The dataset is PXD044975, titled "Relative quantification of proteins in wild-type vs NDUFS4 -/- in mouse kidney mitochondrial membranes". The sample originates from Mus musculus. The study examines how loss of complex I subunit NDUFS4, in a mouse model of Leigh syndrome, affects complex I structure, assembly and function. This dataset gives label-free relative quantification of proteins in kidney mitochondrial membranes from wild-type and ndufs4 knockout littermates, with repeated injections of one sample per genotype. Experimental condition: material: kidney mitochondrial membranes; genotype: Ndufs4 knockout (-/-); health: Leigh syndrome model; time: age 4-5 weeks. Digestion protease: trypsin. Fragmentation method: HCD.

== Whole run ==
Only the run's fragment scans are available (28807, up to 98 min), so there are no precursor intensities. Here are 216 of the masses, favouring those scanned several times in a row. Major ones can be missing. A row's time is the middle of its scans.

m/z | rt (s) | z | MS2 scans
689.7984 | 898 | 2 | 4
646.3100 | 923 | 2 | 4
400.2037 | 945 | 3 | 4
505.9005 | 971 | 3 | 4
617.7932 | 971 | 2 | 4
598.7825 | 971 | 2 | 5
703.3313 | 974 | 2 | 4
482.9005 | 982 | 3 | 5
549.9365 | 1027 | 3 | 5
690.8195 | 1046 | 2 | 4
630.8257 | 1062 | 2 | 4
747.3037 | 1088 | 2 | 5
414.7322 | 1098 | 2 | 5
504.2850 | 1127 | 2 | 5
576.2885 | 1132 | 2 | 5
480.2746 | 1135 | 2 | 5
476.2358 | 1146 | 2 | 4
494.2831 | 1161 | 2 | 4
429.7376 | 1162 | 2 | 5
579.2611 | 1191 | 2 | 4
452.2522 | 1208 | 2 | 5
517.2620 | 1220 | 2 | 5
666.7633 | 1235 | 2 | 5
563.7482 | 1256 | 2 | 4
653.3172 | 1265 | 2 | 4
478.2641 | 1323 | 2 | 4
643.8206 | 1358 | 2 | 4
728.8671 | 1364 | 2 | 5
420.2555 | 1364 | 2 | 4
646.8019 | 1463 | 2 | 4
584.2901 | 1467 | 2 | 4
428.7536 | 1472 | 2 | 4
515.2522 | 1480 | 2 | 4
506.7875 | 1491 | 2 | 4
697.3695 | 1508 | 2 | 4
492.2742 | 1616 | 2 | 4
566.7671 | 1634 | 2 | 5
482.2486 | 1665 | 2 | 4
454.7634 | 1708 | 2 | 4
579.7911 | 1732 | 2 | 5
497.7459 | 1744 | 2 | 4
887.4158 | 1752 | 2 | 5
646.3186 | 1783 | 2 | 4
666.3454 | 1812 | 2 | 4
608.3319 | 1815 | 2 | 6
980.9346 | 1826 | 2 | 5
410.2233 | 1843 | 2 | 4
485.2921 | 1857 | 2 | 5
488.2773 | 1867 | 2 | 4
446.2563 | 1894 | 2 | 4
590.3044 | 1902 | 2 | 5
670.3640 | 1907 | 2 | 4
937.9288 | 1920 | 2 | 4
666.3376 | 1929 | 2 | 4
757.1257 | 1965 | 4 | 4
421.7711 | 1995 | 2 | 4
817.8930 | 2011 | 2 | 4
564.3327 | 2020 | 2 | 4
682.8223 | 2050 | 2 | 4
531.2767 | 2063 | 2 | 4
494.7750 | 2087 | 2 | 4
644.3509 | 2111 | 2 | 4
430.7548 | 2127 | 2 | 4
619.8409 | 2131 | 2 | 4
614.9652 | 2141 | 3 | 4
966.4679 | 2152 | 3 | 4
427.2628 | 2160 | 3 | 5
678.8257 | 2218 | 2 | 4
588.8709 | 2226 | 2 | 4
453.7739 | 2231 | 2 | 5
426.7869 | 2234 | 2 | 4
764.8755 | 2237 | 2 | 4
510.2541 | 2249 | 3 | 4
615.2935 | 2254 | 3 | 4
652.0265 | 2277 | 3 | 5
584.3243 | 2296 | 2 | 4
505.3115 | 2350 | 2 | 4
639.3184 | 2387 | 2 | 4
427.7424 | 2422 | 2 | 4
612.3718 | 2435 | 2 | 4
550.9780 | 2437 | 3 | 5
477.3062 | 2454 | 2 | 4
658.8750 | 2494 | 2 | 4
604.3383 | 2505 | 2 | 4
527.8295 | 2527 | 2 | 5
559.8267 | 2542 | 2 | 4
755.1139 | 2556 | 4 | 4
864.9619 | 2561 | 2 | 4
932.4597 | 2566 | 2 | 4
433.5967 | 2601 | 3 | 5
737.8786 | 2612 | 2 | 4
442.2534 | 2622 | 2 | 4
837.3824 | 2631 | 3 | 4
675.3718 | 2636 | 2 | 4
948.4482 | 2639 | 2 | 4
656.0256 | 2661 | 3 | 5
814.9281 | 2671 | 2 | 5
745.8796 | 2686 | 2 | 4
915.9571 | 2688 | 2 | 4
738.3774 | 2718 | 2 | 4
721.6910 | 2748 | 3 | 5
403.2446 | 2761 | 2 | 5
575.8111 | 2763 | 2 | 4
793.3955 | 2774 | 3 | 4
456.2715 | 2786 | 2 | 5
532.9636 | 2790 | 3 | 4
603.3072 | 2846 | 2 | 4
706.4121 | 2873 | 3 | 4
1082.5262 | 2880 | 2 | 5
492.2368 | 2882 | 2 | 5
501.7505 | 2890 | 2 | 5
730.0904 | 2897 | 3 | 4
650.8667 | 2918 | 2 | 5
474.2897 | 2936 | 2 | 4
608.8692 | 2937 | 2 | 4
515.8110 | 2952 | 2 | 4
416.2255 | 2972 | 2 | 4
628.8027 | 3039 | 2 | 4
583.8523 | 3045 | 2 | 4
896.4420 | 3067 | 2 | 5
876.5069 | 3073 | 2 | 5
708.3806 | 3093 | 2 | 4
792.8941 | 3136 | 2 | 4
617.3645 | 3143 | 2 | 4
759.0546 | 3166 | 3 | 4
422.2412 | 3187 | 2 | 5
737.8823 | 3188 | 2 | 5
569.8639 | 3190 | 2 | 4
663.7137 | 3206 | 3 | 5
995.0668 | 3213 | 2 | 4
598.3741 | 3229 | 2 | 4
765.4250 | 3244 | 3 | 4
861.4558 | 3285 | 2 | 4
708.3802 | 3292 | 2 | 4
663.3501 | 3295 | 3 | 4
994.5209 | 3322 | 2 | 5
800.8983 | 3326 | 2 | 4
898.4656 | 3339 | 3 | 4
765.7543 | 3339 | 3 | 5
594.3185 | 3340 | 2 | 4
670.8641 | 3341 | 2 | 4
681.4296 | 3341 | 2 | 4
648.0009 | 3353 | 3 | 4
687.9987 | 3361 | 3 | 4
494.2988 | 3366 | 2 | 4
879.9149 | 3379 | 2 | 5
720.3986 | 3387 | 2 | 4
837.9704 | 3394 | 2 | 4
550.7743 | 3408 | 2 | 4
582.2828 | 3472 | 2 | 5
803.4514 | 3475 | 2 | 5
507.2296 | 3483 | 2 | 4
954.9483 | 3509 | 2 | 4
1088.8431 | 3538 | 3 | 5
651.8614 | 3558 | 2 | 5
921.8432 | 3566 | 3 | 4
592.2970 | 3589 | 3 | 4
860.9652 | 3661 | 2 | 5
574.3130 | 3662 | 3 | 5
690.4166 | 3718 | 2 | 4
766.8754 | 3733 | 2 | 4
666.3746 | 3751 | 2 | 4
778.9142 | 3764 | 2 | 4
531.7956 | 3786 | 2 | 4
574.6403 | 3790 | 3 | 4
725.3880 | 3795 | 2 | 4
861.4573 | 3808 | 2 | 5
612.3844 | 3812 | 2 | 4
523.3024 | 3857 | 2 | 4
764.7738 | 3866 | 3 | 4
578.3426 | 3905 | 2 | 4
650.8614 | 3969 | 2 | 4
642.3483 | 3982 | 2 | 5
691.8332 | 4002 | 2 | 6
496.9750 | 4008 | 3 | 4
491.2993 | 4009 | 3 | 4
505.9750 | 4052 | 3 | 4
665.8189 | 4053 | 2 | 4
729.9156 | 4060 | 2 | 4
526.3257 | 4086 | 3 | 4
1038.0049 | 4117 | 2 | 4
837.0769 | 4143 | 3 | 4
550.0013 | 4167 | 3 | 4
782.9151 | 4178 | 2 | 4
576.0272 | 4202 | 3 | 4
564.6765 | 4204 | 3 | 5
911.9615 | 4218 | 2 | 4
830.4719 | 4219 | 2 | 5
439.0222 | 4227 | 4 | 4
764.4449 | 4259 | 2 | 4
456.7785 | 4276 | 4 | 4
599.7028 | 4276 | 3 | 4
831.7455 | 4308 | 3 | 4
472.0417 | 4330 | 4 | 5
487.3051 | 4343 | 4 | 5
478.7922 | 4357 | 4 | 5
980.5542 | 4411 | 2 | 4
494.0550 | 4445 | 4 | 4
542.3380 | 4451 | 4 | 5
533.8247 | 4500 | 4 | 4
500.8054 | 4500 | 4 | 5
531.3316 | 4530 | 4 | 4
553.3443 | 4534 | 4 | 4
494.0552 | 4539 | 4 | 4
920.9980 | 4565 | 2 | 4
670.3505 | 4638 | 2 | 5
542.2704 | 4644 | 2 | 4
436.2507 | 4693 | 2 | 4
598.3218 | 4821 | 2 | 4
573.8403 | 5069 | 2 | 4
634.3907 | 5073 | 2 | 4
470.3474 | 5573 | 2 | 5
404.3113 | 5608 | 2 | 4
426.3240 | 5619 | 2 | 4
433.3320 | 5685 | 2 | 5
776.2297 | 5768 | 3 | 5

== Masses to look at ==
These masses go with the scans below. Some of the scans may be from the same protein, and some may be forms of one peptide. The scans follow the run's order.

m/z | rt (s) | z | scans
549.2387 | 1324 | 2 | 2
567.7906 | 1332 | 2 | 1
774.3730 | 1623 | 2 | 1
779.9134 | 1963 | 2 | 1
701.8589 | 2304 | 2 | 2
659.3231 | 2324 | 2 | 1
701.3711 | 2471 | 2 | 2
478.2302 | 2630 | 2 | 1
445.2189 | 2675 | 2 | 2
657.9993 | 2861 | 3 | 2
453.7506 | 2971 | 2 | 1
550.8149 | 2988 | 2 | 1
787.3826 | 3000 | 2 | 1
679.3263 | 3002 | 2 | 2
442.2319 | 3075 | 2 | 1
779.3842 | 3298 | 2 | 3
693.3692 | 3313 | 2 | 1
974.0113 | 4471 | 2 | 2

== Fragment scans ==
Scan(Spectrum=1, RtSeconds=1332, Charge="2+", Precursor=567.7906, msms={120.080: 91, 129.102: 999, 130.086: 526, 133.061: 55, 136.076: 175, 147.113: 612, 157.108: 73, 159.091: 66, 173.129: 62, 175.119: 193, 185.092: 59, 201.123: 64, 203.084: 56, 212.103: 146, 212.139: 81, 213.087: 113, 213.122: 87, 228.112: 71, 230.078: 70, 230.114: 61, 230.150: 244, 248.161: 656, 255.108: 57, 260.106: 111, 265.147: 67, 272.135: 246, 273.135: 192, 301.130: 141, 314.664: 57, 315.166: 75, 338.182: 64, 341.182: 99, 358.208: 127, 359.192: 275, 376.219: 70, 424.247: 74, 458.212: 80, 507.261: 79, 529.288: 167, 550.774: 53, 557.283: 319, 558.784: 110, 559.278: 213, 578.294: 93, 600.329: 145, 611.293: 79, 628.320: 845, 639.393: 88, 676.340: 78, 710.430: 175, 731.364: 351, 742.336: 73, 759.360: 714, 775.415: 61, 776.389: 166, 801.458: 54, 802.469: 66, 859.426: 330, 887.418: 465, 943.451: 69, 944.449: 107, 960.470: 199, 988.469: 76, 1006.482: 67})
ID: RDWVAMQTK (99%)
Protein: Cytochrome c oxidase subunit 4 isoform 1, mitochondrial (Cox4i1, P19783)
Explained peaks:
- y1-18, 129.102
- y1-17, 130.086
- y1, 147.113
- imm(W), 159.091
- internal-AM, 203.084
- internal-QT-18, 212.103
- internal-QT, 230.114
- y2-18, 230.150
- y2, 248.161
- b2-17, 255.108
- internal-MQ, 260.106
- b2, 272.135
- b5(2+), 314.664
- y3-18, 358.208
- y3-17, 359.192
- y3, 376.219
- b3, 458.212
- y4, 507.261
- a4, 529.288
- b4, 557.283
- prec-18(2+), 558.784
- prec-17(2+), 559.278
- y5, 578.294
- a5, 600.329
- b5-17, 611.293
- b5, 628.320
- a6, 731.364
- b6-17, 742.336
- b6, 759.360
- a7, 859.426
- b7, 887.418
- a8, 960.470
- b8, 988.469

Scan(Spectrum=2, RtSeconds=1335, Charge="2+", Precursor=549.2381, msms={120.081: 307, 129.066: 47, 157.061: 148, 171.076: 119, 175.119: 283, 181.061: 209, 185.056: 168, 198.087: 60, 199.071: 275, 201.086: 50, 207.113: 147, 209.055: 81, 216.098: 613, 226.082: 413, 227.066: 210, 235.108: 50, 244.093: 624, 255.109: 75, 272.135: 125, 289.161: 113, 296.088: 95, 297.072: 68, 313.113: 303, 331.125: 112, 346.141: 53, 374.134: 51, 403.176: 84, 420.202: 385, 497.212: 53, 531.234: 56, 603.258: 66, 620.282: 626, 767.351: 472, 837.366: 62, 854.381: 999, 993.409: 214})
ID: NESFAEMNR (99%)
Protein: Cytochrome c oxidase subunit 4 isoform 1, mitochondrial (Cox4i1, P19783)
Explained peaks:
- imm(F), 120.081
- y1, 175.119
- internal-AE, 201.086
- internal-SF-28, 207.113
- a2, 216.098
- b2-18, 226.082
- b2-17, 227.066
- internal-SF, 235.108
- b2, 244.093
- y2-17, 272.135
- y2, 289.161
- b3-18, 313.113
- b3, 331.125
- y3-17, 403.176
- y3, 420.202
- y4-18, 531.234
- y5-17, 603.258
- y5, 620.282
- y6, 767.351
- y7, 854.381

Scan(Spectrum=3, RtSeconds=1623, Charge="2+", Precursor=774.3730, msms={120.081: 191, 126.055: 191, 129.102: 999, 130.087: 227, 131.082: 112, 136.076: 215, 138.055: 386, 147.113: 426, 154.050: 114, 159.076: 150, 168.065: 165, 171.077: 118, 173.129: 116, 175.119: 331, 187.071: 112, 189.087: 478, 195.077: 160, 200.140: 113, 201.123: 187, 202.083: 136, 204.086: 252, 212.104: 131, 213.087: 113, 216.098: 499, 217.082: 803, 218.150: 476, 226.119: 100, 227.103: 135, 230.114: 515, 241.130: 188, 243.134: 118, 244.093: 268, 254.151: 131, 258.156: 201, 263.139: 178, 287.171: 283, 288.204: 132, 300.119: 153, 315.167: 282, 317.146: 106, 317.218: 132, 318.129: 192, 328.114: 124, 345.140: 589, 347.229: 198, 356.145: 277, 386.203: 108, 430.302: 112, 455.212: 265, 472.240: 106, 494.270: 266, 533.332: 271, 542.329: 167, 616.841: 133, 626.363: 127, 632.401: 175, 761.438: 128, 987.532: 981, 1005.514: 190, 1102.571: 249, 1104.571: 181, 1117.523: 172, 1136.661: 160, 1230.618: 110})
ID: SETQDPEEVSVTVK (99%)
Protein: Clathrin heavy chain 1 (Cltc, Q68FD5)
Explained peaks:
- y1-18, 129.102
- y1-17, 130.087
- y1, 147.113
- a2, 189.087
- b2, 217.082
- b3-18, 300.119
- b3, 318.129
- internal-TQD, 345.140
- y3, 347.229
- internal-PEE, 356.145
- internal-PEEV, 455.212
- y9(2+), 494.270
- y5, 533.332
- y6, 632.401
- y7, 761.438
- y9, 987.532
- y10, 1102.571
- y11, 1230.618

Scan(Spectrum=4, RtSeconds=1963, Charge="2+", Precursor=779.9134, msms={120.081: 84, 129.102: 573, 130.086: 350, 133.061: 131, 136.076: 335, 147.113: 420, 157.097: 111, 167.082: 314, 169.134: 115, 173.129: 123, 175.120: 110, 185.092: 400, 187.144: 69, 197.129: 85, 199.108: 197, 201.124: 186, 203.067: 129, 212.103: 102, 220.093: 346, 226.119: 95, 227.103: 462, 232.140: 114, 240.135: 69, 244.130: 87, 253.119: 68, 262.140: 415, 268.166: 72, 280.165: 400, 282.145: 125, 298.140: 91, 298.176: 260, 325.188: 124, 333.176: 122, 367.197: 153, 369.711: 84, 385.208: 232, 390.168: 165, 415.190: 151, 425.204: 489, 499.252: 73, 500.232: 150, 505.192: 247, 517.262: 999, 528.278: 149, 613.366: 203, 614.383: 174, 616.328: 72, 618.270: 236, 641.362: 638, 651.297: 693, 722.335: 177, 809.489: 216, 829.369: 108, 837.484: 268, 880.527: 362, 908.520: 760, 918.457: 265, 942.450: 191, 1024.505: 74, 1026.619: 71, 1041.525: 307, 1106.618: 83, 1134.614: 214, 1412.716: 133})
ID: REEIIPVAPEYDK (90%)
Protein: Medium-chain specific acyl-CoA dehydrogenase, mitochondrial (Acadm, P45952)
Explained peaks:
- y1-18, 129.102
- y1-17, 130.086
- imm(Y), 136.076
- y1, 147.113
- y2-18, 244.130
- y2, 262.140
- internal-PVA, 268.166
- internal-APE, 298.140
- b6(2+), 369.711
- internal-PEY, 390.168
- b3, 415.190
- y3, 425.204
- internal-PEYD, 505.192
- b4, 528.278
- a5, 613.366
- b5, 641.362
- y5, 651.297
- y6, 722.335
- a7, 809.489
- b7, 837.484
- a8, 880.527
- b8, 908.520
- y8, 918.457
- a10, 1106.618
- b10, 1134.614
- b12, 1412.716

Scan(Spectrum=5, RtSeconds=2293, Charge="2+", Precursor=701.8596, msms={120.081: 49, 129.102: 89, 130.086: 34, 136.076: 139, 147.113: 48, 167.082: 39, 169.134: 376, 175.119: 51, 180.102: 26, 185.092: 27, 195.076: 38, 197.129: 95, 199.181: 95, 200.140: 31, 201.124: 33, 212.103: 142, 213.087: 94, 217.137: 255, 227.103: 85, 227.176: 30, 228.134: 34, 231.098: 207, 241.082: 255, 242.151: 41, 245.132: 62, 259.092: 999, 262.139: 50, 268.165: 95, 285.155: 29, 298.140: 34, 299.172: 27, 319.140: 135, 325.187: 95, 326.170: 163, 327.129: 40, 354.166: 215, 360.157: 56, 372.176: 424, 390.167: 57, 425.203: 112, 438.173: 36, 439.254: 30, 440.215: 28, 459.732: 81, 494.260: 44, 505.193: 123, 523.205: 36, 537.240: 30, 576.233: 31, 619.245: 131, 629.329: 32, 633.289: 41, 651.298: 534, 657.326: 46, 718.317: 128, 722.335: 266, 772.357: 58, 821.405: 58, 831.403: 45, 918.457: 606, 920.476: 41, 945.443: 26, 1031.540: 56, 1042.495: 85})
Relative to scan 4, this peptide measures about 156.11 Da lighter. Shared peaks include scan 4's y1, y2, y3, y5, y6 and y8. Moved by the same mass: scan 4's b4 to 372.176 (b3 here).
ID: EEIIPVAPEYDK (99%)
Protein: Medium-chain specific acyl-CoA dehydrogenase, mitochondrial (Acadm, P45952)
Explained peaks:
- y1-18, 129.102
- y1-17, 130.086
- imm(Y), 136.076
- y1, 147.113
- internal-PV-28, 169.134
- internal-PV, 197.129
- internal-II-28, 199.181
- internal-PE, 227.103
- internal-II, 227.176
- a2, 231.098
- b2-18, 241.082
- b2, 259.092
- y2, 262.139
- internal-PVA, 268.165
- internal-APE, 298.140
- b3-18, 354.166
- b3, 372.176
- internal-PEY, 390.167
- y3, 425.203
- y8(2+), 459.732
- internal-PVAPE, 494.260
- internal-PEYD, 505.193
- y5-18, 633.289
- y5, 651.298
- internal-PVAPEY, 657.326
- y6, 722.335
- y7, 821.405
- y8, 918.457
- y9, 1031.540

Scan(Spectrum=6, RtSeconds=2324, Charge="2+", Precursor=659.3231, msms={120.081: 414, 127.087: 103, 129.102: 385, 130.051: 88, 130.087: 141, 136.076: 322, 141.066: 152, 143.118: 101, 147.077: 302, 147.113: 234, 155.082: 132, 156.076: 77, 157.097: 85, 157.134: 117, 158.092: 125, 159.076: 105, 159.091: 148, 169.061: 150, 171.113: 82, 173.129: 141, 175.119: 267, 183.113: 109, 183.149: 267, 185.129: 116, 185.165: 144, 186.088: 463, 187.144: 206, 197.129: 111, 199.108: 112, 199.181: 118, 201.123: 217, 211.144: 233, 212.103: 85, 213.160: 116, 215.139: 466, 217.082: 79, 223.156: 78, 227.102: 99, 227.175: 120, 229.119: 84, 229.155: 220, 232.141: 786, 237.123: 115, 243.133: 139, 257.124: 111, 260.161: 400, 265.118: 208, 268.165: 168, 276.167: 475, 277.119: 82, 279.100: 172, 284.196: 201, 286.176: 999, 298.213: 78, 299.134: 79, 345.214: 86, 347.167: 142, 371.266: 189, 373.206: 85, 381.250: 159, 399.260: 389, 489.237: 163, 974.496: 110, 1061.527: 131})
ID: ANASGNWEELVK (65%); or anything else (35%)
Protein: Clathrin heavy chain 1 (Cltc, Q68FD5), if the peptide is right
Explained peaks:
- y1-18, 129.102
- y1-17, 130.087
- y1, 147.113
- a2, 158.092
- imm(W), 159.091
- b2-17, 169.061
- b2, 186.088
- y2-17, 229.155
- b3, 257.124
- y8, 974.496
- y9, 1061.527

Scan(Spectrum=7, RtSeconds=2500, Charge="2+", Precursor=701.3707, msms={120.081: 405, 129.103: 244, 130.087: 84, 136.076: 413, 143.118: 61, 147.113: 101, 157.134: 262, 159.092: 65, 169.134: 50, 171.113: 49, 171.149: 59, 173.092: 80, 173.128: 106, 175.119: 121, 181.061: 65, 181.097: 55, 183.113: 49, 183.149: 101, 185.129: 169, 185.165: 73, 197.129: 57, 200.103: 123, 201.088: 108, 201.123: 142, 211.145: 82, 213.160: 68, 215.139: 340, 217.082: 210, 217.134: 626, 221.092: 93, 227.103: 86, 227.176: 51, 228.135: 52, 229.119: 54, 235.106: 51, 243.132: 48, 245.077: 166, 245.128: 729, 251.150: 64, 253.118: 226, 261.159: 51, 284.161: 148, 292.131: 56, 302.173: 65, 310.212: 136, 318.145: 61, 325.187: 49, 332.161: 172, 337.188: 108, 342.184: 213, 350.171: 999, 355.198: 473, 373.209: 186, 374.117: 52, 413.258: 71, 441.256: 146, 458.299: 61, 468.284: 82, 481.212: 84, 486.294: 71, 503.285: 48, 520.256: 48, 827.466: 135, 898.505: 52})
ID: LASTLVHLGEYQA (40%); or anything else (60%)
Protein: Clathrin heavy chain 1 (Cltc, Q68FD5), if the peptide is right
Explained peaks:
- imm(Y), 136.076
- a2, 157.134
- b2, 185.129
- y2-18, 200.103
- y2-17, 201.088
- b4-18, 355.198
- b4, 373.209
- a5, 458.299
- b5-18, 468.284
- b5, 486.294

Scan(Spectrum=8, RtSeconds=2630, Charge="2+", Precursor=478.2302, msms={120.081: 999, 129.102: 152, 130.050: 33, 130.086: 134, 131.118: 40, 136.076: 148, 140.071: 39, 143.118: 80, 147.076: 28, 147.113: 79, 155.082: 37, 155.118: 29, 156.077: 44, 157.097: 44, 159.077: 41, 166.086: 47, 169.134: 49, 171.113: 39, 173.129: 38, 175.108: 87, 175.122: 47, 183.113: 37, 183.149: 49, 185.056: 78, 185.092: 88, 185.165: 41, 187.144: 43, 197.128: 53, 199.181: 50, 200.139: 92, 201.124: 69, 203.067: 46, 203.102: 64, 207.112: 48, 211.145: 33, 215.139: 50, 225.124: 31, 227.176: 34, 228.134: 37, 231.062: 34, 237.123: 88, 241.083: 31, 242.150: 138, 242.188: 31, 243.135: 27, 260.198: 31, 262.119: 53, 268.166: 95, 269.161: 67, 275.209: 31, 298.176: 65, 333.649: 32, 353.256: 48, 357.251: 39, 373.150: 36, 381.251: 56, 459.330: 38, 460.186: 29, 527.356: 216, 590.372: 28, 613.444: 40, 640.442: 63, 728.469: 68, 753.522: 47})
ID: none found

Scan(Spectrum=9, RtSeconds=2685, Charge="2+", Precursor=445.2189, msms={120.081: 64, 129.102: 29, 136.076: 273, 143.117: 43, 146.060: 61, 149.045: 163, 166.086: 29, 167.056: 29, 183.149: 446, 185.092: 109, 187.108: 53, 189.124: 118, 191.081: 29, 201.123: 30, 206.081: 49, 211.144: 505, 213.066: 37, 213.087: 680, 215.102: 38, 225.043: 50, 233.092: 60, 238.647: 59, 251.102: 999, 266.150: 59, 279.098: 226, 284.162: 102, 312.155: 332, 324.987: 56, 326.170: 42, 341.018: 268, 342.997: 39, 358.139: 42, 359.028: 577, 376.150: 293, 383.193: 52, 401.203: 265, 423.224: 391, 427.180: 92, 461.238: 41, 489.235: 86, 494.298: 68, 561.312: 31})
ID: DYPLPDVA (90%)
Protein: Cytochrome c oxidase subunit 4 isoform 1, mitochondrial (Cox4i1, P19783)
Explained peaks:
- imm(Y), 136.076
- y2, 189.124
- a2, 251.102
- b2, 279.098
- internal-PDV, 312.155
- internal-LPD, 326.170
- b3-18, 358.139
- b3, 376.150
- y4-18, 383.193
- y4, 401.203
- internal-PLPD, 423.224
- a4, 461.238
- b4, 489.235

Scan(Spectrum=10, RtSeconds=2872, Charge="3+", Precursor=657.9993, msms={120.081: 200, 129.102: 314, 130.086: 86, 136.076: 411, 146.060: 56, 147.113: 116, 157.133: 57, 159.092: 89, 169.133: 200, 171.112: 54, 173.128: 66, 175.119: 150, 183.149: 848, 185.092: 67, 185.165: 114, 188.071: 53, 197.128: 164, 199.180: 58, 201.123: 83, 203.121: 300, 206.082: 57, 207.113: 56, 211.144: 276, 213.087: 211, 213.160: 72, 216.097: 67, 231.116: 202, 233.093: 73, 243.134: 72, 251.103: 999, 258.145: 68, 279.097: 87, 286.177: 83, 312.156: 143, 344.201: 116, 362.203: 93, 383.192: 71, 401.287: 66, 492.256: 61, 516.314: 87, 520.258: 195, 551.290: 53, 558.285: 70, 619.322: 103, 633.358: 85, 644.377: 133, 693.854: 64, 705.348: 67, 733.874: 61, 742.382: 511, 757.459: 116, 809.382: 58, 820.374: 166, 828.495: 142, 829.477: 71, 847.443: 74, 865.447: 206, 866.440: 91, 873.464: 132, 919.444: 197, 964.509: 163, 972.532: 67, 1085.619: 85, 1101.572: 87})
ID: DYPLPDVAHVTMLSASQK (99%)
Protein: Cytochrome c oxidase subunit 4 isoform 1, mitochondrial (Cox4i1, P19783)
Explained peaks:
- y1-18, 129.102
- y1-17, 130.086
- imm(Y), 136.076
- y1, 147.113
- a2, 251.103
- y2-17, 258.145
- b2, 279.097
- internal-PDV, 312.156
- y3, 362.203
- internal-PDVA, 383.192
- y10(2+), 551.290
- internal-PDVAHV, 619.322
- y6, 633.358
- y13(2+), 693.854
- y14-17(2+), 733.874
- y14(2+), 742.382
- y16(2+), 847.443
- y8, 865.447
- y9, 964.509
- y10, 1101.572

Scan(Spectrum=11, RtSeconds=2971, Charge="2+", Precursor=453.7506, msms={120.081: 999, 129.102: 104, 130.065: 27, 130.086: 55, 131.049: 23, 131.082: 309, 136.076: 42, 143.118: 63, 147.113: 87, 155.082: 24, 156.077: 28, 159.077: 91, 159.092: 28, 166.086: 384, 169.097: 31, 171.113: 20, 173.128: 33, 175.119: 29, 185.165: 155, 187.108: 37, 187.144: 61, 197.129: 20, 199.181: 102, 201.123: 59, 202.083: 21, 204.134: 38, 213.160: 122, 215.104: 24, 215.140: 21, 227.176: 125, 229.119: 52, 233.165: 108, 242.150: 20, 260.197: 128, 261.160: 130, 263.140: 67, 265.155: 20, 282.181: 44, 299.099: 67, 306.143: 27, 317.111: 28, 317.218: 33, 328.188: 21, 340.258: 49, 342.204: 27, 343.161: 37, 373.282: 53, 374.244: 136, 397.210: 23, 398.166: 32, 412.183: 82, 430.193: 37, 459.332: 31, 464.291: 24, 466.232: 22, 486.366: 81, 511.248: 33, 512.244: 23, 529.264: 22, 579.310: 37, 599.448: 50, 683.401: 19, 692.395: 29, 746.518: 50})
ID: IVLDNSVF (50%); or anything else (50%)
Protein: Clathrin heavy chain 1 (Cltc, Q68FD5), if the peptide is right
Explained peaks:
- imm(F), 120.081
- y1, 166.086
- a2, 185.165
- b2, 213.160
- y2, 265.155
- internal-DNS-18, 299.099
- internal-DNS, 317.111
- internal-VLD, 328.188
- internal-LDN, 343.161
- internal-LDNS, 430.193
- y4, 466.232

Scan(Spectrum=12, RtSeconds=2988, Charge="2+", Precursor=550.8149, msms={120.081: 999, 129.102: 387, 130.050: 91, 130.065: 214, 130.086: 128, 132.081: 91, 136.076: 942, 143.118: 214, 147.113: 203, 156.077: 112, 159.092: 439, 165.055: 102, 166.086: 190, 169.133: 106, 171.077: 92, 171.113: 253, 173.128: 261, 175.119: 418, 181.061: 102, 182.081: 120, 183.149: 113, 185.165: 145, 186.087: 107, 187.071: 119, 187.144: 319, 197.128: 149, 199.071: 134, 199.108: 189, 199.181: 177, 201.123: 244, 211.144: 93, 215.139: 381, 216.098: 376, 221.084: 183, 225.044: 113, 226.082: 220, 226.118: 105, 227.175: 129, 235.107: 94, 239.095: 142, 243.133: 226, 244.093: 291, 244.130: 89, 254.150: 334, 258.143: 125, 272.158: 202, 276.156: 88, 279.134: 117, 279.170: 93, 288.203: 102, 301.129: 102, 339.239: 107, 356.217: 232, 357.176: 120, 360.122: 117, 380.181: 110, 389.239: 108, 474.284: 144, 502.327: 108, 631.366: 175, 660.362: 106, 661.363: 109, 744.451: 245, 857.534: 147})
ID: NELIELLEK (99%)
Protein: Clathrin heavy chain 1 (Cltc, Q68FD5)
Explained peaks:
- y1-18, 129.102
- y1-17, 130.086
- y1, 147.113
- a2, 216.098
- b2-18, 226.082
- b2, 244.093
- y2-18, 258.143
- y2, 276.156
- b3, 357.176
- y3, 389.239
- y4, 502.327
- y5, 631.366
- y6, 744.451
- y7, 857.534

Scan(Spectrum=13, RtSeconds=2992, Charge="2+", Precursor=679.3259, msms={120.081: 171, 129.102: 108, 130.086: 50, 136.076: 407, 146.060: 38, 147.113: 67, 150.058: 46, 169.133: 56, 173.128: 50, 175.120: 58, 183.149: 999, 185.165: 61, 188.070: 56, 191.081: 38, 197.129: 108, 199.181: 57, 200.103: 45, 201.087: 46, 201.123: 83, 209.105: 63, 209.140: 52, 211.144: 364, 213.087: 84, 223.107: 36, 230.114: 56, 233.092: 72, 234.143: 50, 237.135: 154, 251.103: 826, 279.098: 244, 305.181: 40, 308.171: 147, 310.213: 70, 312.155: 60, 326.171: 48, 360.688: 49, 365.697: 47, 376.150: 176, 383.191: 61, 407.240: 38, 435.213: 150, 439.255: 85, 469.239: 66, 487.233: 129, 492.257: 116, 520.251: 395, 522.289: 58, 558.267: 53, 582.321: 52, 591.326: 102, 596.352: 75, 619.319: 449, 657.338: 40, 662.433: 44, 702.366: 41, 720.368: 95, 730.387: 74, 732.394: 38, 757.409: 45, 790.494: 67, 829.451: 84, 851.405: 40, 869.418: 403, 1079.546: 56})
Compared with scan 9, this peptide measures about 468.21 Da heavier. Recurring here: that scan's b2 and b3. Moved by the same mass: that scan's y2 to 657.338 (y6 here), y4 to 869.418 (y8 here).
ID: DYPLPDVAHVTM (99%)
Protein: Cytochrome c oxidase subunit 4 isoform 1, mitochondrial (Cox4i1, P19783)
Explained peaks:
- imm(Y), 136.076
- y1, 150.058
- y2-18, 233.092
- y2, 251.103
- b2, 279.098
- internal-VAH, 308.171
- internal-PDV, 312.155
- internal-LPD, 326.171
- b3, 376.150
- internal-PDVA, 383.191
- internal-VAHV, 407.240
- y8(2+), 435.213
- y4, 487.233
- internal-PDVAH, 520.251
- internal-PLPDV, 522.289
- y5, 558.267
- internal-PDVAHV, 619.319
- y6, 657.338
- y8-18, 851.405
- y8, 869.418
- y10, 1079.546

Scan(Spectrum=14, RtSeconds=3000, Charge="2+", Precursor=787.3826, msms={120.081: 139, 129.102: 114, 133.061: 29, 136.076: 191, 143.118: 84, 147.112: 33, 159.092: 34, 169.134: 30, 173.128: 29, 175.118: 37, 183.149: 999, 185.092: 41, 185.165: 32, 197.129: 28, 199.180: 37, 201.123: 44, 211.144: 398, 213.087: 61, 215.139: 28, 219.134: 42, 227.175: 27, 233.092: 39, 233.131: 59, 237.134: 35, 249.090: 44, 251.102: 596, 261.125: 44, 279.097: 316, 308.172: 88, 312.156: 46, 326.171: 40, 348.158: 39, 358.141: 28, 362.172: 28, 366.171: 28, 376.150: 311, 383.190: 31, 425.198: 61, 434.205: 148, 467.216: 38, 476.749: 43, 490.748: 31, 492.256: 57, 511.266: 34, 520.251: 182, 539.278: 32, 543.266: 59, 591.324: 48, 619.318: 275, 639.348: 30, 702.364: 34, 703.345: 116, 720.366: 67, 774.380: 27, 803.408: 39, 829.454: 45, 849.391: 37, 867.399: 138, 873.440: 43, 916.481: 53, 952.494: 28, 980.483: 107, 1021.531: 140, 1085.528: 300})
Compared with scan 13, this peptide measures about 216.11 Da heavier. Recurring here: that scan's b2 and b3. Shifted by that mass: that scan's y1 to 366.171 (y3 here), y2 to 467.216 (y4 here), y4 to 703.345 (y6 here), y5 to 774.380 (y7 here), y8 to 1085.528 (y10 here).
ID: DYPLPDVAHVTM(+15.99)LS (99%)
Protein: Cytochrome c oxidase subunit 4 isoform 1, mitochondrial (Cox4i1, P19783)
Explained peaks:
- imm(Y), 136.076
- y2-18, 201.123
- y2, 219.134
- a2, 251.102
- b2, 279.097
- internal-VAH, 308.172
- internal-PDV, 312.156
- internal-LPD, 326.171
- a3, 348.158
- b3-18, 358.141
- internal-TM(+15.99)L, 362.172
- y3, 366.171
- b3, 376.150
- internal-PDVA, 383.190
- y4, 467.216
- y10-64(2+), 511.266
- internal-PDVAH, 520.251
- y10(2+), 543.266
- internal-PDVAHV, 619.318
- y6-64, 639.348
- y6, 703.345
- y7, 774.380
- y10-64, 1021.531
- y10, 1085.528

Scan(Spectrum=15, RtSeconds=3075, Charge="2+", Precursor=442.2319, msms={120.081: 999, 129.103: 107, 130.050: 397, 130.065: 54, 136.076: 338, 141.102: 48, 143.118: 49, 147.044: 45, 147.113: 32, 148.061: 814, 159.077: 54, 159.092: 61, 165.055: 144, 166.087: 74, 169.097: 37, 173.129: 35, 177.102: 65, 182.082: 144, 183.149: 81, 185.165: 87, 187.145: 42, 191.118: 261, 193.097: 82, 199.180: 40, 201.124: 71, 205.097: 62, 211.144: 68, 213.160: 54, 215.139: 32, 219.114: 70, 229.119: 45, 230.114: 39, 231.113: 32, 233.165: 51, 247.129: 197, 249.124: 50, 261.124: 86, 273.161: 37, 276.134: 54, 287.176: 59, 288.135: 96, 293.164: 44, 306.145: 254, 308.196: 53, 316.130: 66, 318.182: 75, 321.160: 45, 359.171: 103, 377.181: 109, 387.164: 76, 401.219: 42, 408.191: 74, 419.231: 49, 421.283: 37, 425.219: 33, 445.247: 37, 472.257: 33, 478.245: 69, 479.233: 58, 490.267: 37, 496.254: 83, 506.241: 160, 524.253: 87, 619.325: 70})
ID: AFTGFIVE (95%)
Protein: Medium-chain specific acyl-CoA dehydrogenase, mitochondrial (Acadm, P45952)
Explained peaks:
- imm(F), 120.081
- y1-18, 130.050
- y1, 148.061
- internal-TG, 159.077
- internal-GF-28, 177.102
- internal-IV-28, 185.165
- a2, 191.118
- internal-GF, 205.097
- internal-IV, 213.160
- b2, 219.114
- y2-18, 229.119
- internal-FT-18, 231.113
- y2, 247.129
- internal-FT, 249.124
- internal-FTG-18, 288.135
- internal-FTG, 306.145
- internal-GFI, 318.182
- b4-18, 359.171
- b4, 377.181
- internal-TGFI, 419.231
- a5, 496.254
- b5-18, 506.241
- b5, 524.253
- b6-18, 619.325

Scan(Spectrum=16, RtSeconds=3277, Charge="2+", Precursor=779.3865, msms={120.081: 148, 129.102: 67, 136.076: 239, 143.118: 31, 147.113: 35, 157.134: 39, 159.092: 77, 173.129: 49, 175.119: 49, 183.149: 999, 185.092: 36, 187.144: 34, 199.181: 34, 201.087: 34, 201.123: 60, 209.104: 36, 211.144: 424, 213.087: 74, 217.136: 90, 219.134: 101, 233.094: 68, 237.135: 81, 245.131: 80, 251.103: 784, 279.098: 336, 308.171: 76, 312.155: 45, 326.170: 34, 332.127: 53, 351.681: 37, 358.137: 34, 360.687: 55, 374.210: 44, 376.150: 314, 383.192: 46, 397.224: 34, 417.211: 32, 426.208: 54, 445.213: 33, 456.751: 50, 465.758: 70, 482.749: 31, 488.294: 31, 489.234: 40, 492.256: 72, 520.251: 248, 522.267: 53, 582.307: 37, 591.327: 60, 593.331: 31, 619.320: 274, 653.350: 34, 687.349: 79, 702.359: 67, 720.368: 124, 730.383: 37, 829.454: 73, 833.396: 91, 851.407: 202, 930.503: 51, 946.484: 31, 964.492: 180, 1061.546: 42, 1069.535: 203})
Relative to scan 14, the neutral mass is about 15.99 Da lighter. Shared peaks include scan 14's b2, b3 and y2. Shifted by that mass: scan 14's y6 to 687.349, y10 to 1069.535.
ID: DYPLPDVAHVTMLS (55%); or anything else (45%)
Protein: Cytochrome c oxidase subunit 4 isoform 1, mitochondrial (Cox4i1, P19783), if the peptide is right
Explained peaks:
- imm(Y), 136.076
- y2-18, 201.123
- y2, 219.134
- a2, 251.103
- b2, 279.098
- internal-VAH, 308.171
- internal-PDV, 312.155
- internal-LPD, 326.170
- b3-18, 358.137
- internal-YPL, 374.210
- b3, 376.150
- internal-PDVA, 383.192
- b4, 489.234
- internal-PDVAH, 520.251
- internal-PLPDVA, 593.331
- internal-PDVAHV, 619.320
- y6, 687.349
- y10, 1069.535

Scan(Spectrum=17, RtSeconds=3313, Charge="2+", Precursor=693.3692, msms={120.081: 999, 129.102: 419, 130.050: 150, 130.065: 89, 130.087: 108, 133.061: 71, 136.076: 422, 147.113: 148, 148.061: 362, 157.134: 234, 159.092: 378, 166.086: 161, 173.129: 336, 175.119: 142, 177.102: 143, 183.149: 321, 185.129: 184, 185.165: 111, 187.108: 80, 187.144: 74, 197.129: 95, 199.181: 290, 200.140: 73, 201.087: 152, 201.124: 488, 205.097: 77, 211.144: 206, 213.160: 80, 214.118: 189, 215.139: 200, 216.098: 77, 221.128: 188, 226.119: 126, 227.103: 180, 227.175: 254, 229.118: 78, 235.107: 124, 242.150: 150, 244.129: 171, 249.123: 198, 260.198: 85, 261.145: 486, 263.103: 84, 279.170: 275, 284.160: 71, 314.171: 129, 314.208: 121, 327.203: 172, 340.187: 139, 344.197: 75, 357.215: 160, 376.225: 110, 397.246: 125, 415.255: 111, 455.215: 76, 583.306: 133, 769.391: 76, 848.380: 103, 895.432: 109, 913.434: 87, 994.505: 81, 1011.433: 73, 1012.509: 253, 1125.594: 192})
ID: KDPELWGSVLLE (99%)
Protein: Clathrin heavy chain 1 (Cltc, Q68FD5)
Explained peaks:
- y1-18, 130.050
- y1, 148.061
- imm(W), 159.092
- b2-18, 226.119
- b2-17, 227.103
- b2, 244.129
- y2, 261.145
- internal-PEL, 340.187
- internal-GSVL, 357.215
- internal-DPEL, 455.215
- b5, 583.306
- b6, 769.391
- b8-18, 895.432
- b8, 913.434
- b9-18, 994.505
- b9, 1012.509
- b10, 1125.594

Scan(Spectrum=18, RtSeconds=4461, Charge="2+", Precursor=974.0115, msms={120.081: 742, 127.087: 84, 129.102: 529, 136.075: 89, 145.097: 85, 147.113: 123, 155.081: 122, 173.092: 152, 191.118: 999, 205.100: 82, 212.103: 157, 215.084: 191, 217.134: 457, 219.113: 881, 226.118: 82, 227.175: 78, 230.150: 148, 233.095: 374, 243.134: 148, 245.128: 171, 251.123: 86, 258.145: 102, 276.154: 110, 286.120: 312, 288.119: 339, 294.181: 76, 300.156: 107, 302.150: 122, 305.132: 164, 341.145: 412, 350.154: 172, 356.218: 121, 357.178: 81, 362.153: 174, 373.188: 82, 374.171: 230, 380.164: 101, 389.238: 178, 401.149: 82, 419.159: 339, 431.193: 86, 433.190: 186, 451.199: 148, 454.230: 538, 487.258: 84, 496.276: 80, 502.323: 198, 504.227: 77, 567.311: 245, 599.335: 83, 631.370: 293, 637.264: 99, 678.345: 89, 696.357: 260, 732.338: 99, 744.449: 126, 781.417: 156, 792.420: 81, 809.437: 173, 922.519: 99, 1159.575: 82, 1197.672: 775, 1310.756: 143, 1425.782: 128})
Against scan 12, this peptide measures about 846.39 Da heavier. Recurring here: that scan's y1, y2, y3, y4, y5 and y6.
ID: AFMTADLPNELIELLEK (99%)
Protein: Clathrin heavy chain 1 (Cltc, Q68FD5)
Explained peaks:
- imm(F), 120.081
- y1-18, 129.102
- internal-TA-28, 145.097
- y1, 147.113
- internal-TA-18, 155.081
- internal-TA, 173.092
- a2, 191.118
- internal-MT-28, 205.100
- internal-PN, 212.103
- internal-MT-18, 215.084
- b2, 219.113
- internal-LI, 227.175
- internal-MT, 233.095
- internal-EL, 243.134
- y2-18, 258.145
- y2, 276.154
- internal-TAD, 288.119
- internal-ADL, 300.156
- internal-PNE, 341.145
- b3, 350.154
- internal-ELI, 356.218
- internal-NEL, 357.178
- internal-FMT-18, 362.153
- internal-FMT, 380.164
- y3, 389.238
- internal-MTAD, 419.159
- b4-18, 433.190
- b4, 451.199
- internal-LPNE, 454.230
- y4, 502.323
- b5-18, 504.227
- internal-PNELI, 567.311
- y10(2+), 599.335
- y5, 631.370
- b6, 637.264
- internal-PNELIE, 696.357
- b7-18, 732.338
- y6, 744.449
- y10, 1197.672
- y11, 1310.756
- y12, 1425.782

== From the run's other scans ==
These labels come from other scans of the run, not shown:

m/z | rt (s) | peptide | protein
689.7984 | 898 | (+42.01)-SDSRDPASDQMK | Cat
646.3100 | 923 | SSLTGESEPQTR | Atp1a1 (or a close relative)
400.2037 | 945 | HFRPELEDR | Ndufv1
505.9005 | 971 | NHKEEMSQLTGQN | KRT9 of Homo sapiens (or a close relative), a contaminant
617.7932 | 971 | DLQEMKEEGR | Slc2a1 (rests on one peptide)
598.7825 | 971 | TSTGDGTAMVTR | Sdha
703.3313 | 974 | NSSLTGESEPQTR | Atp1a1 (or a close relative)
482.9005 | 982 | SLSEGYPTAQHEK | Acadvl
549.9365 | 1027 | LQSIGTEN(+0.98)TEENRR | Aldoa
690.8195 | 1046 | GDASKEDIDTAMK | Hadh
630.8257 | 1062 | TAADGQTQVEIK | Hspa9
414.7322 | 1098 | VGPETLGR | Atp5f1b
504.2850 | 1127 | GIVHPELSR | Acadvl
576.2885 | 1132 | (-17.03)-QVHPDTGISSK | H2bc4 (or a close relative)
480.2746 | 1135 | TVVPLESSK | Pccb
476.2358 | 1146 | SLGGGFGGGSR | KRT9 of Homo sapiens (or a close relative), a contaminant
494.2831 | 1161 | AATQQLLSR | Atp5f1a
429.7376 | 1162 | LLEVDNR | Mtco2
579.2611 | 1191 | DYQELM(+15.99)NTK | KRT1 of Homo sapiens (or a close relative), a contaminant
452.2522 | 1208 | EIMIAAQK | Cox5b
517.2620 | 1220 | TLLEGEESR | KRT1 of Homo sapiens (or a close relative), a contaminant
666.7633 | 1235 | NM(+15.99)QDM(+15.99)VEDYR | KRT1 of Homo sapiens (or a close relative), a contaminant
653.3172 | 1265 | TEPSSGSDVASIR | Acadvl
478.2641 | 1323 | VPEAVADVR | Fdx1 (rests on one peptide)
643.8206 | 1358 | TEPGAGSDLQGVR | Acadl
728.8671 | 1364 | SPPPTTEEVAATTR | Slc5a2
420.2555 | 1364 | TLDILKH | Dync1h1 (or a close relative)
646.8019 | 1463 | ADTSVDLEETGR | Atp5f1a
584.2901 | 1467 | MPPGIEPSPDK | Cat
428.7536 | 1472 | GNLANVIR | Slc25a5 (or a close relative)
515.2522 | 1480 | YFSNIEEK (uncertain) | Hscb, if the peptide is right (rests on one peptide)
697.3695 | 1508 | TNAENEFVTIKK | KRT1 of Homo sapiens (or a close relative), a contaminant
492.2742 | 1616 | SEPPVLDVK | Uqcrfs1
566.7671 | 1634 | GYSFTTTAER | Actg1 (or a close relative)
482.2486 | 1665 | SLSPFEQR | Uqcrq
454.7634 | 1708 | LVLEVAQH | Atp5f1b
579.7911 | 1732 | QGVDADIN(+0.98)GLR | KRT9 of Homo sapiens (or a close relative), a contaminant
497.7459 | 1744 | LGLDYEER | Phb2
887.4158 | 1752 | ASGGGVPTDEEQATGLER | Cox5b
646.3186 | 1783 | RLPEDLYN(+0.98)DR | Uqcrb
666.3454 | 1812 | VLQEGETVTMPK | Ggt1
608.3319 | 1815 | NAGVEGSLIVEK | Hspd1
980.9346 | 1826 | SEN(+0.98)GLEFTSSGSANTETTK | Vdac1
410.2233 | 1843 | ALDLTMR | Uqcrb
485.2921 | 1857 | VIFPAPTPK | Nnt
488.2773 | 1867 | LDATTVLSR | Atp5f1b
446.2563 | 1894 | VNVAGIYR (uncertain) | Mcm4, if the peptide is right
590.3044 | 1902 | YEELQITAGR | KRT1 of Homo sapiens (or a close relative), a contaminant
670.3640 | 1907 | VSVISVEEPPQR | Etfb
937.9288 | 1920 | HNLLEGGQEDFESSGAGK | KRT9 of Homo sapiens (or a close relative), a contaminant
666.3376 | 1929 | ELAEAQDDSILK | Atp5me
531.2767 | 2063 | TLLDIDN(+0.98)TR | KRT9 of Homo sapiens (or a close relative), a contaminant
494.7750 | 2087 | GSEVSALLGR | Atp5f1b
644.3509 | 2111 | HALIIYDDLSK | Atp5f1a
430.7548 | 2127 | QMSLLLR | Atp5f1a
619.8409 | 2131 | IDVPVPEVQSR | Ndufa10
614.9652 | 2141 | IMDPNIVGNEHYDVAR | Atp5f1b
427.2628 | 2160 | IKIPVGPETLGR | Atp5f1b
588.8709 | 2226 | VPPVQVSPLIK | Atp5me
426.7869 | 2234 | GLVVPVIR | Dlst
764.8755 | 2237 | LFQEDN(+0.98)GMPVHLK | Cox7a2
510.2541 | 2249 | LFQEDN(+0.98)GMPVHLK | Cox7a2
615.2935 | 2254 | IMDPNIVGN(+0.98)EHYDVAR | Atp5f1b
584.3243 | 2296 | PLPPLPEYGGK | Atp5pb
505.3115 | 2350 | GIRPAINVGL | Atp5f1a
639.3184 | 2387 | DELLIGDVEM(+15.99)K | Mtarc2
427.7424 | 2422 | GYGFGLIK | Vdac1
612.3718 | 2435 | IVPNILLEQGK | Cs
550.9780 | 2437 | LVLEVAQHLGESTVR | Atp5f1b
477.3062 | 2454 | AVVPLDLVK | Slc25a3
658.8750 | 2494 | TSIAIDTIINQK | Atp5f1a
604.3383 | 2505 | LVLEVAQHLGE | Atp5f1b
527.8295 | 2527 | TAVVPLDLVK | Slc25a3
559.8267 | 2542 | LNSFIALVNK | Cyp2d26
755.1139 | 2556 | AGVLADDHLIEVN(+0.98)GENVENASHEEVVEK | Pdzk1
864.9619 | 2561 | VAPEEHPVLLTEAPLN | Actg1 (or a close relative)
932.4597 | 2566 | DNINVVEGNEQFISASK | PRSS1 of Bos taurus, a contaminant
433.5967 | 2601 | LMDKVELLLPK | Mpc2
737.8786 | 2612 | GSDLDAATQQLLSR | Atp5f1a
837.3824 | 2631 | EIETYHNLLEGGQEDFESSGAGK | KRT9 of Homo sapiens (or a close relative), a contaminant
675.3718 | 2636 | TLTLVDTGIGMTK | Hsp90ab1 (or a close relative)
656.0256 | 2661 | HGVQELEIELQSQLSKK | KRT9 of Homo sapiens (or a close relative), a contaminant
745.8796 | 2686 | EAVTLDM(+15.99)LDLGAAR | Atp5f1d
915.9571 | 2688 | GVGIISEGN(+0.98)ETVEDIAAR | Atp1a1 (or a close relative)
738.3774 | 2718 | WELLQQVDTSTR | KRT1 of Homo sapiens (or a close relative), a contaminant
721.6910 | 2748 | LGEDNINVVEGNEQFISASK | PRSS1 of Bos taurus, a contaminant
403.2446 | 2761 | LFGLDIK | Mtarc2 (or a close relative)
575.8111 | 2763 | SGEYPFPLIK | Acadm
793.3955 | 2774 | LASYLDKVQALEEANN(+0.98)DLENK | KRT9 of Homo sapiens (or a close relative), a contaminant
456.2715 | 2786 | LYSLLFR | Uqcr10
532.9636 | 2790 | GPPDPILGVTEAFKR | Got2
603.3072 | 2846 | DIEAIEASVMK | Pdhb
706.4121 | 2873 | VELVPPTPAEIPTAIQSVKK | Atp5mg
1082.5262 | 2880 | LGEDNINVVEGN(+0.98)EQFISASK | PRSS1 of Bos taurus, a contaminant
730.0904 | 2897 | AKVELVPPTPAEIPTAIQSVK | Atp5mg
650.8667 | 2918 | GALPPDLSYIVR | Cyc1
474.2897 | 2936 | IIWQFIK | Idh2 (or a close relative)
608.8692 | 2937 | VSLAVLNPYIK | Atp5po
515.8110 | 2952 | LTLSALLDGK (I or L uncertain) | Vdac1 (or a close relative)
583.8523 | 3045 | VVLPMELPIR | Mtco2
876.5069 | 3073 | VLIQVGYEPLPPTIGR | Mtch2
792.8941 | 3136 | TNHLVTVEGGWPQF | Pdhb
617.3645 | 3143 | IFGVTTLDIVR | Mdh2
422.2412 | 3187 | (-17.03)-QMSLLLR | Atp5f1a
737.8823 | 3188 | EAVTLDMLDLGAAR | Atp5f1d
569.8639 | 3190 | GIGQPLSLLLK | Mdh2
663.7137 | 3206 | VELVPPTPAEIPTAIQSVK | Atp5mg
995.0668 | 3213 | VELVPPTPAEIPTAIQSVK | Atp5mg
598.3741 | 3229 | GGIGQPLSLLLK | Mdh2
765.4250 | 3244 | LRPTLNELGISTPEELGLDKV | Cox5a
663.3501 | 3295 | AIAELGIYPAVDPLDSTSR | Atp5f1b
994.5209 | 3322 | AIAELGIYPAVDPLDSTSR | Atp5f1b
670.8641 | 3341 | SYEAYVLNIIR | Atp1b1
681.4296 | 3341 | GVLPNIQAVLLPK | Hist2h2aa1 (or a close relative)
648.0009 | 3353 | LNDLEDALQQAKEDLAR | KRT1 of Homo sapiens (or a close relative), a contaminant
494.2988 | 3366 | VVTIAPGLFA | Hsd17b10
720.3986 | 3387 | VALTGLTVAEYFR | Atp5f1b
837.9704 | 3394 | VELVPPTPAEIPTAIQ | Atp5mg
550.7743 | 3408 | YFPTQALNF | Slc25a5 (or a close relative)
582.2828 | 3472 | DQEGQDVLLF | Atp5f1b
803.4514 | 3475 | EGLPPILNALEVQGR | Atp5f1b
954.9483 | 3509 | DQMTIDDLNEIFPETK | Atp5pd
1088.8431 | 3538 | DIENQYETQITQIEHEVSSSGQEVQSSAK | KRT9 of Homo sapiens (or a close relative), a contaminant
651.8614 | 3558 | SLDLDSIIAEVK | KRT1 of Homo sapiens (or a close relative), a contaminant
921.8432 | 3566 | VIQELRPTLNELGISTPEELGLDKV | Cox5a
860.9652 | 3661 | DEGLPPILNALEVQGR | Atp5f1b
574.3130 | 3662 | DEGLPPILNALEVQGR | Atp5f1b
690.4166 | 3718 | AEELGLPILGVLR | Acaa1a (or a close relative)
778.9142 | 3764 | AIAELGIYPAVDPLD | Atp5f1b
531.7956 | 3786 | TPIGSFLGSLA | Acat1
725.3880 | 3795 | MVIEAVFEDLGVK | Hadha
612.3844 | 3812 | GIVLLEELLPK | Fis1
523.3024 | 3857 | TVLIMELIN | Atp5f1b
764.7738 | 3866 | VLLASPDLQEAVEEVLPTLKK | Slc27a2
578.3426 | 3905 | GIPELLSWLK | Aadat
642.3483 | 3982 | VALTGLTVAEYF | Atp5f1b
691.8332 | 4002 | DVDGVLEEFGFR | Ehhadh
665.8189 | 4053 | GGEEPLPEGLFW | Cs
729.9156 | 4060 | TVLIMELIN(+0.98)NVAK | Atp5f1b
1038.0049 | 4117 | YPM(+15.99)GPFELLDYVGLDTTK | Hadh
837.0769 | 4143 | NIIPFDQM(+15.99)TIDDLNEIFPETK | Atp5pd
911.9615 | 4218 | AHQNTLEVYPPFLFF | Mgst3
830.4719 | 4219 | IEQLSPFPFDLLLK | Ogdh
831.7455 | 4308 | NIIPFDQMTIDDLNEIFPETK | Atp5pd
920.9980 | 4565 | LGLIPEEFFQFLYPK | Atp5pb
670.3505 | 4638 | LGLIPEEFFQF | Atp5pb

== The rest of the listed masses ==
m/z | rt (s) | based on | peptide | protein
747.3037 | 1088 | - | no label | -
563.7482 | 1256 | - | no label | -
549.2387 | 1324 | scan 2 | NESFAEMNR | Cox4i1
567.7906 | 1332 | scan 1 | RDWVAMQTK | Cox4i1
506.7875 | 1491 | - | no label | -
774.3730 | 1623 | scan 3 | SETQDPEEVSVTVK | Cltc
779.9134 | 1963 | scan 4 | REEIIPVAPEYDK | Acadm
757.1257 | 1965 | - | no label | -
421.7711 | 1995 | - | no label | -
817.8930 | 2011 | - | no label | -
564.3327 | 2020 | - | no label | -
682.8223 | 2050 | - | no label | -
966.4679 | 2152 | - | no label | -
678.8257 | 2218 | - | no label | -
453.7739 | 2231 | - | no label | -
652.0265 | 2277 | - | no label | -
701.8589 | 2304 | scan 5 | EEIIPVAPEYDK | Acadm
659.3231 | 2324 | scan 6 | ANASGNWEELVK (uncertain) | Cltc, if the peptide is right
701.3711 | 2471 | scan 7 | LASTLVHLGEYQA (only a guess) | Cltc, if the peptide is right
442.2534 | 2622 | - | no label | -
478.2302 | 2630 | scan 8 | no label | -
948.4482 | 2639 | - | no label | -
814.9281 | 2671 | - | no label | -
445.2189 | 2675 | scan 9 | DYPLPDVA | Cox4i1
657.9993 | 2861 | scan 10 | DYPLPDVAHVTMLSASQK | Cox4i1
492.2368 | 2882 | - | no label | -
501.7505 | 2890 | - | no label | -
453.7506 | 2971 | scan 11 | IVLDNSVF (only a guess) | Cltc, if the peptide is right
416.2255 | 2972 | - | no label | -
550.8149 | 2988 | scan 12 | NELIELLEK | Cltc
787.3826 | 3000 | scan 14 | DYPLPDVAHVTM(+15.99)LS | Cox4i1
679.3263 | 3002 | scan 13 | DYPLPDVAHVTM | Cox4i1
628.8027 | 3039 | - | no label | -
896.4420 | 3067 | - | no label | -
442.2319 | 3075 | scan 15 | AFTGFIVE | Acadm
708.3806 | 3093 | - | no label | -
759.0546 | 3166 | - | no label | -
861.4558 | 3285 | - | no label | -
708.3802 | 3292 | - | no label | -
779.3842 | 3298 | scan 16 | DYPLPDVAHVTMLS (uncertain) | Cox4i1, if the peptide is right
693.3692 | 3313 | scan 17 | KDPELWGSVLLE | Cltc
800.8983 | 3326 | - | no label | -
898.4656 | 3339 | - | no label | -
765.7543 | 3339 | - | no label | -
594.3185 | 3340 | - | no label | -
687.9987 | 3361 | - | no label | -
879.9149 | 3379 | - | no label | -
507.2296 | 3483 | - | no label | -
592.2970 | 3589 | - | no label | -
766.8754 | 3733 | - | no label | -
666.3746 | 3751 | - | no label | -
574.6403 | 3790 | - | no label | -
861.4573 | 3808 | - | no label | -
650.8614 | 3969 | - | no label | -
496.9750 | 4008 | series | probably a PEG-type polymer or detergent, one of a series with steps of C2H4O | -
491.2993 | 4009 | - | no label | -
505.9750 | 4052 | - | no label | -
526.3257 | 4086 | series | probably a PEG-type polymer or detergent, one of a series with steps of C2H4O | -
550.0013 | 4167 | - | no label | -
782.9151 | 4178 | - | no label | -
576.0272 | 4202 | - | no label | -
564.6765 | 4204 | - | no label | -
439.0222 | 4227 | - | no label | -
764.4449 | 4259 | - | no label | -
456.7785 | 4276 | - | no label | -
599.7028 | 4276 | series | probably a PEG-type polymer or detergent, one of a series with steps of C2H4O | -
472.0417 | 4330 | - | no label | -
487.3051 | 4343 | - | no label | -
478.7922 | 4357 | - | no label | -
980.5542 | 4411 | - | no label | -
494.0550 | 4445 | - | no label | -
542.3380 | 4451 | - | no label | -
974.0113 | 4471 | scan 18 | AFMTADLPNELIELLEK | Cltc
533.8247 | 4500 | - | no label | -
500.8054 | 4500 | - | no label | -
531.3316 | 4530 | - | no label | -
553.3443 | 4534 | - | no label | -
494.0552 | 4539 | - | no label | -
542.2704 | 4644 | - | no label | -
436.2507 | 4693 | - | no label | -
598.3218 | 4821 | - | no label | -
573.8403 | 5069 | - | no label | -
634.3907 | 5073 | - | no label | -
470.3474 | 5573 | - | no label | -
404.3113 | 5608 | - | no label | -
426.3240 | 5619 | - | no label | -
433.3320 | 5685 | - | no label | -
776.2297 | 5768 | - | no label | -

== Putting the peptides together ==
- Scans 1, 2, 9, 10, 13 and 14: 6 peptides of Cytochrome c oxidase subunit 4 isoform 1, mitochondrial (Cox4i1, P19783). These scans cover residues 43-60, 87-95 and 135-143 of its 169 residues. Scan 16 may belong here too.
- Scans 3, 12, 17 and 18: 4 peptides of Clathrin heavy chain 1 (Cltc, Q68FD5). These scans cover residues 951-962 and 980-1010 of its 1675 residues. Scans 6, 7 and 11 may belong here too.
- Scans 4, 5 and 15: 3 peptides of Medium-chain specific acyl-CoA dehydrogenase, mitochondrial (Acadm, P45952). These scans cover residues 57-69 and 218-225 of its 421 residues.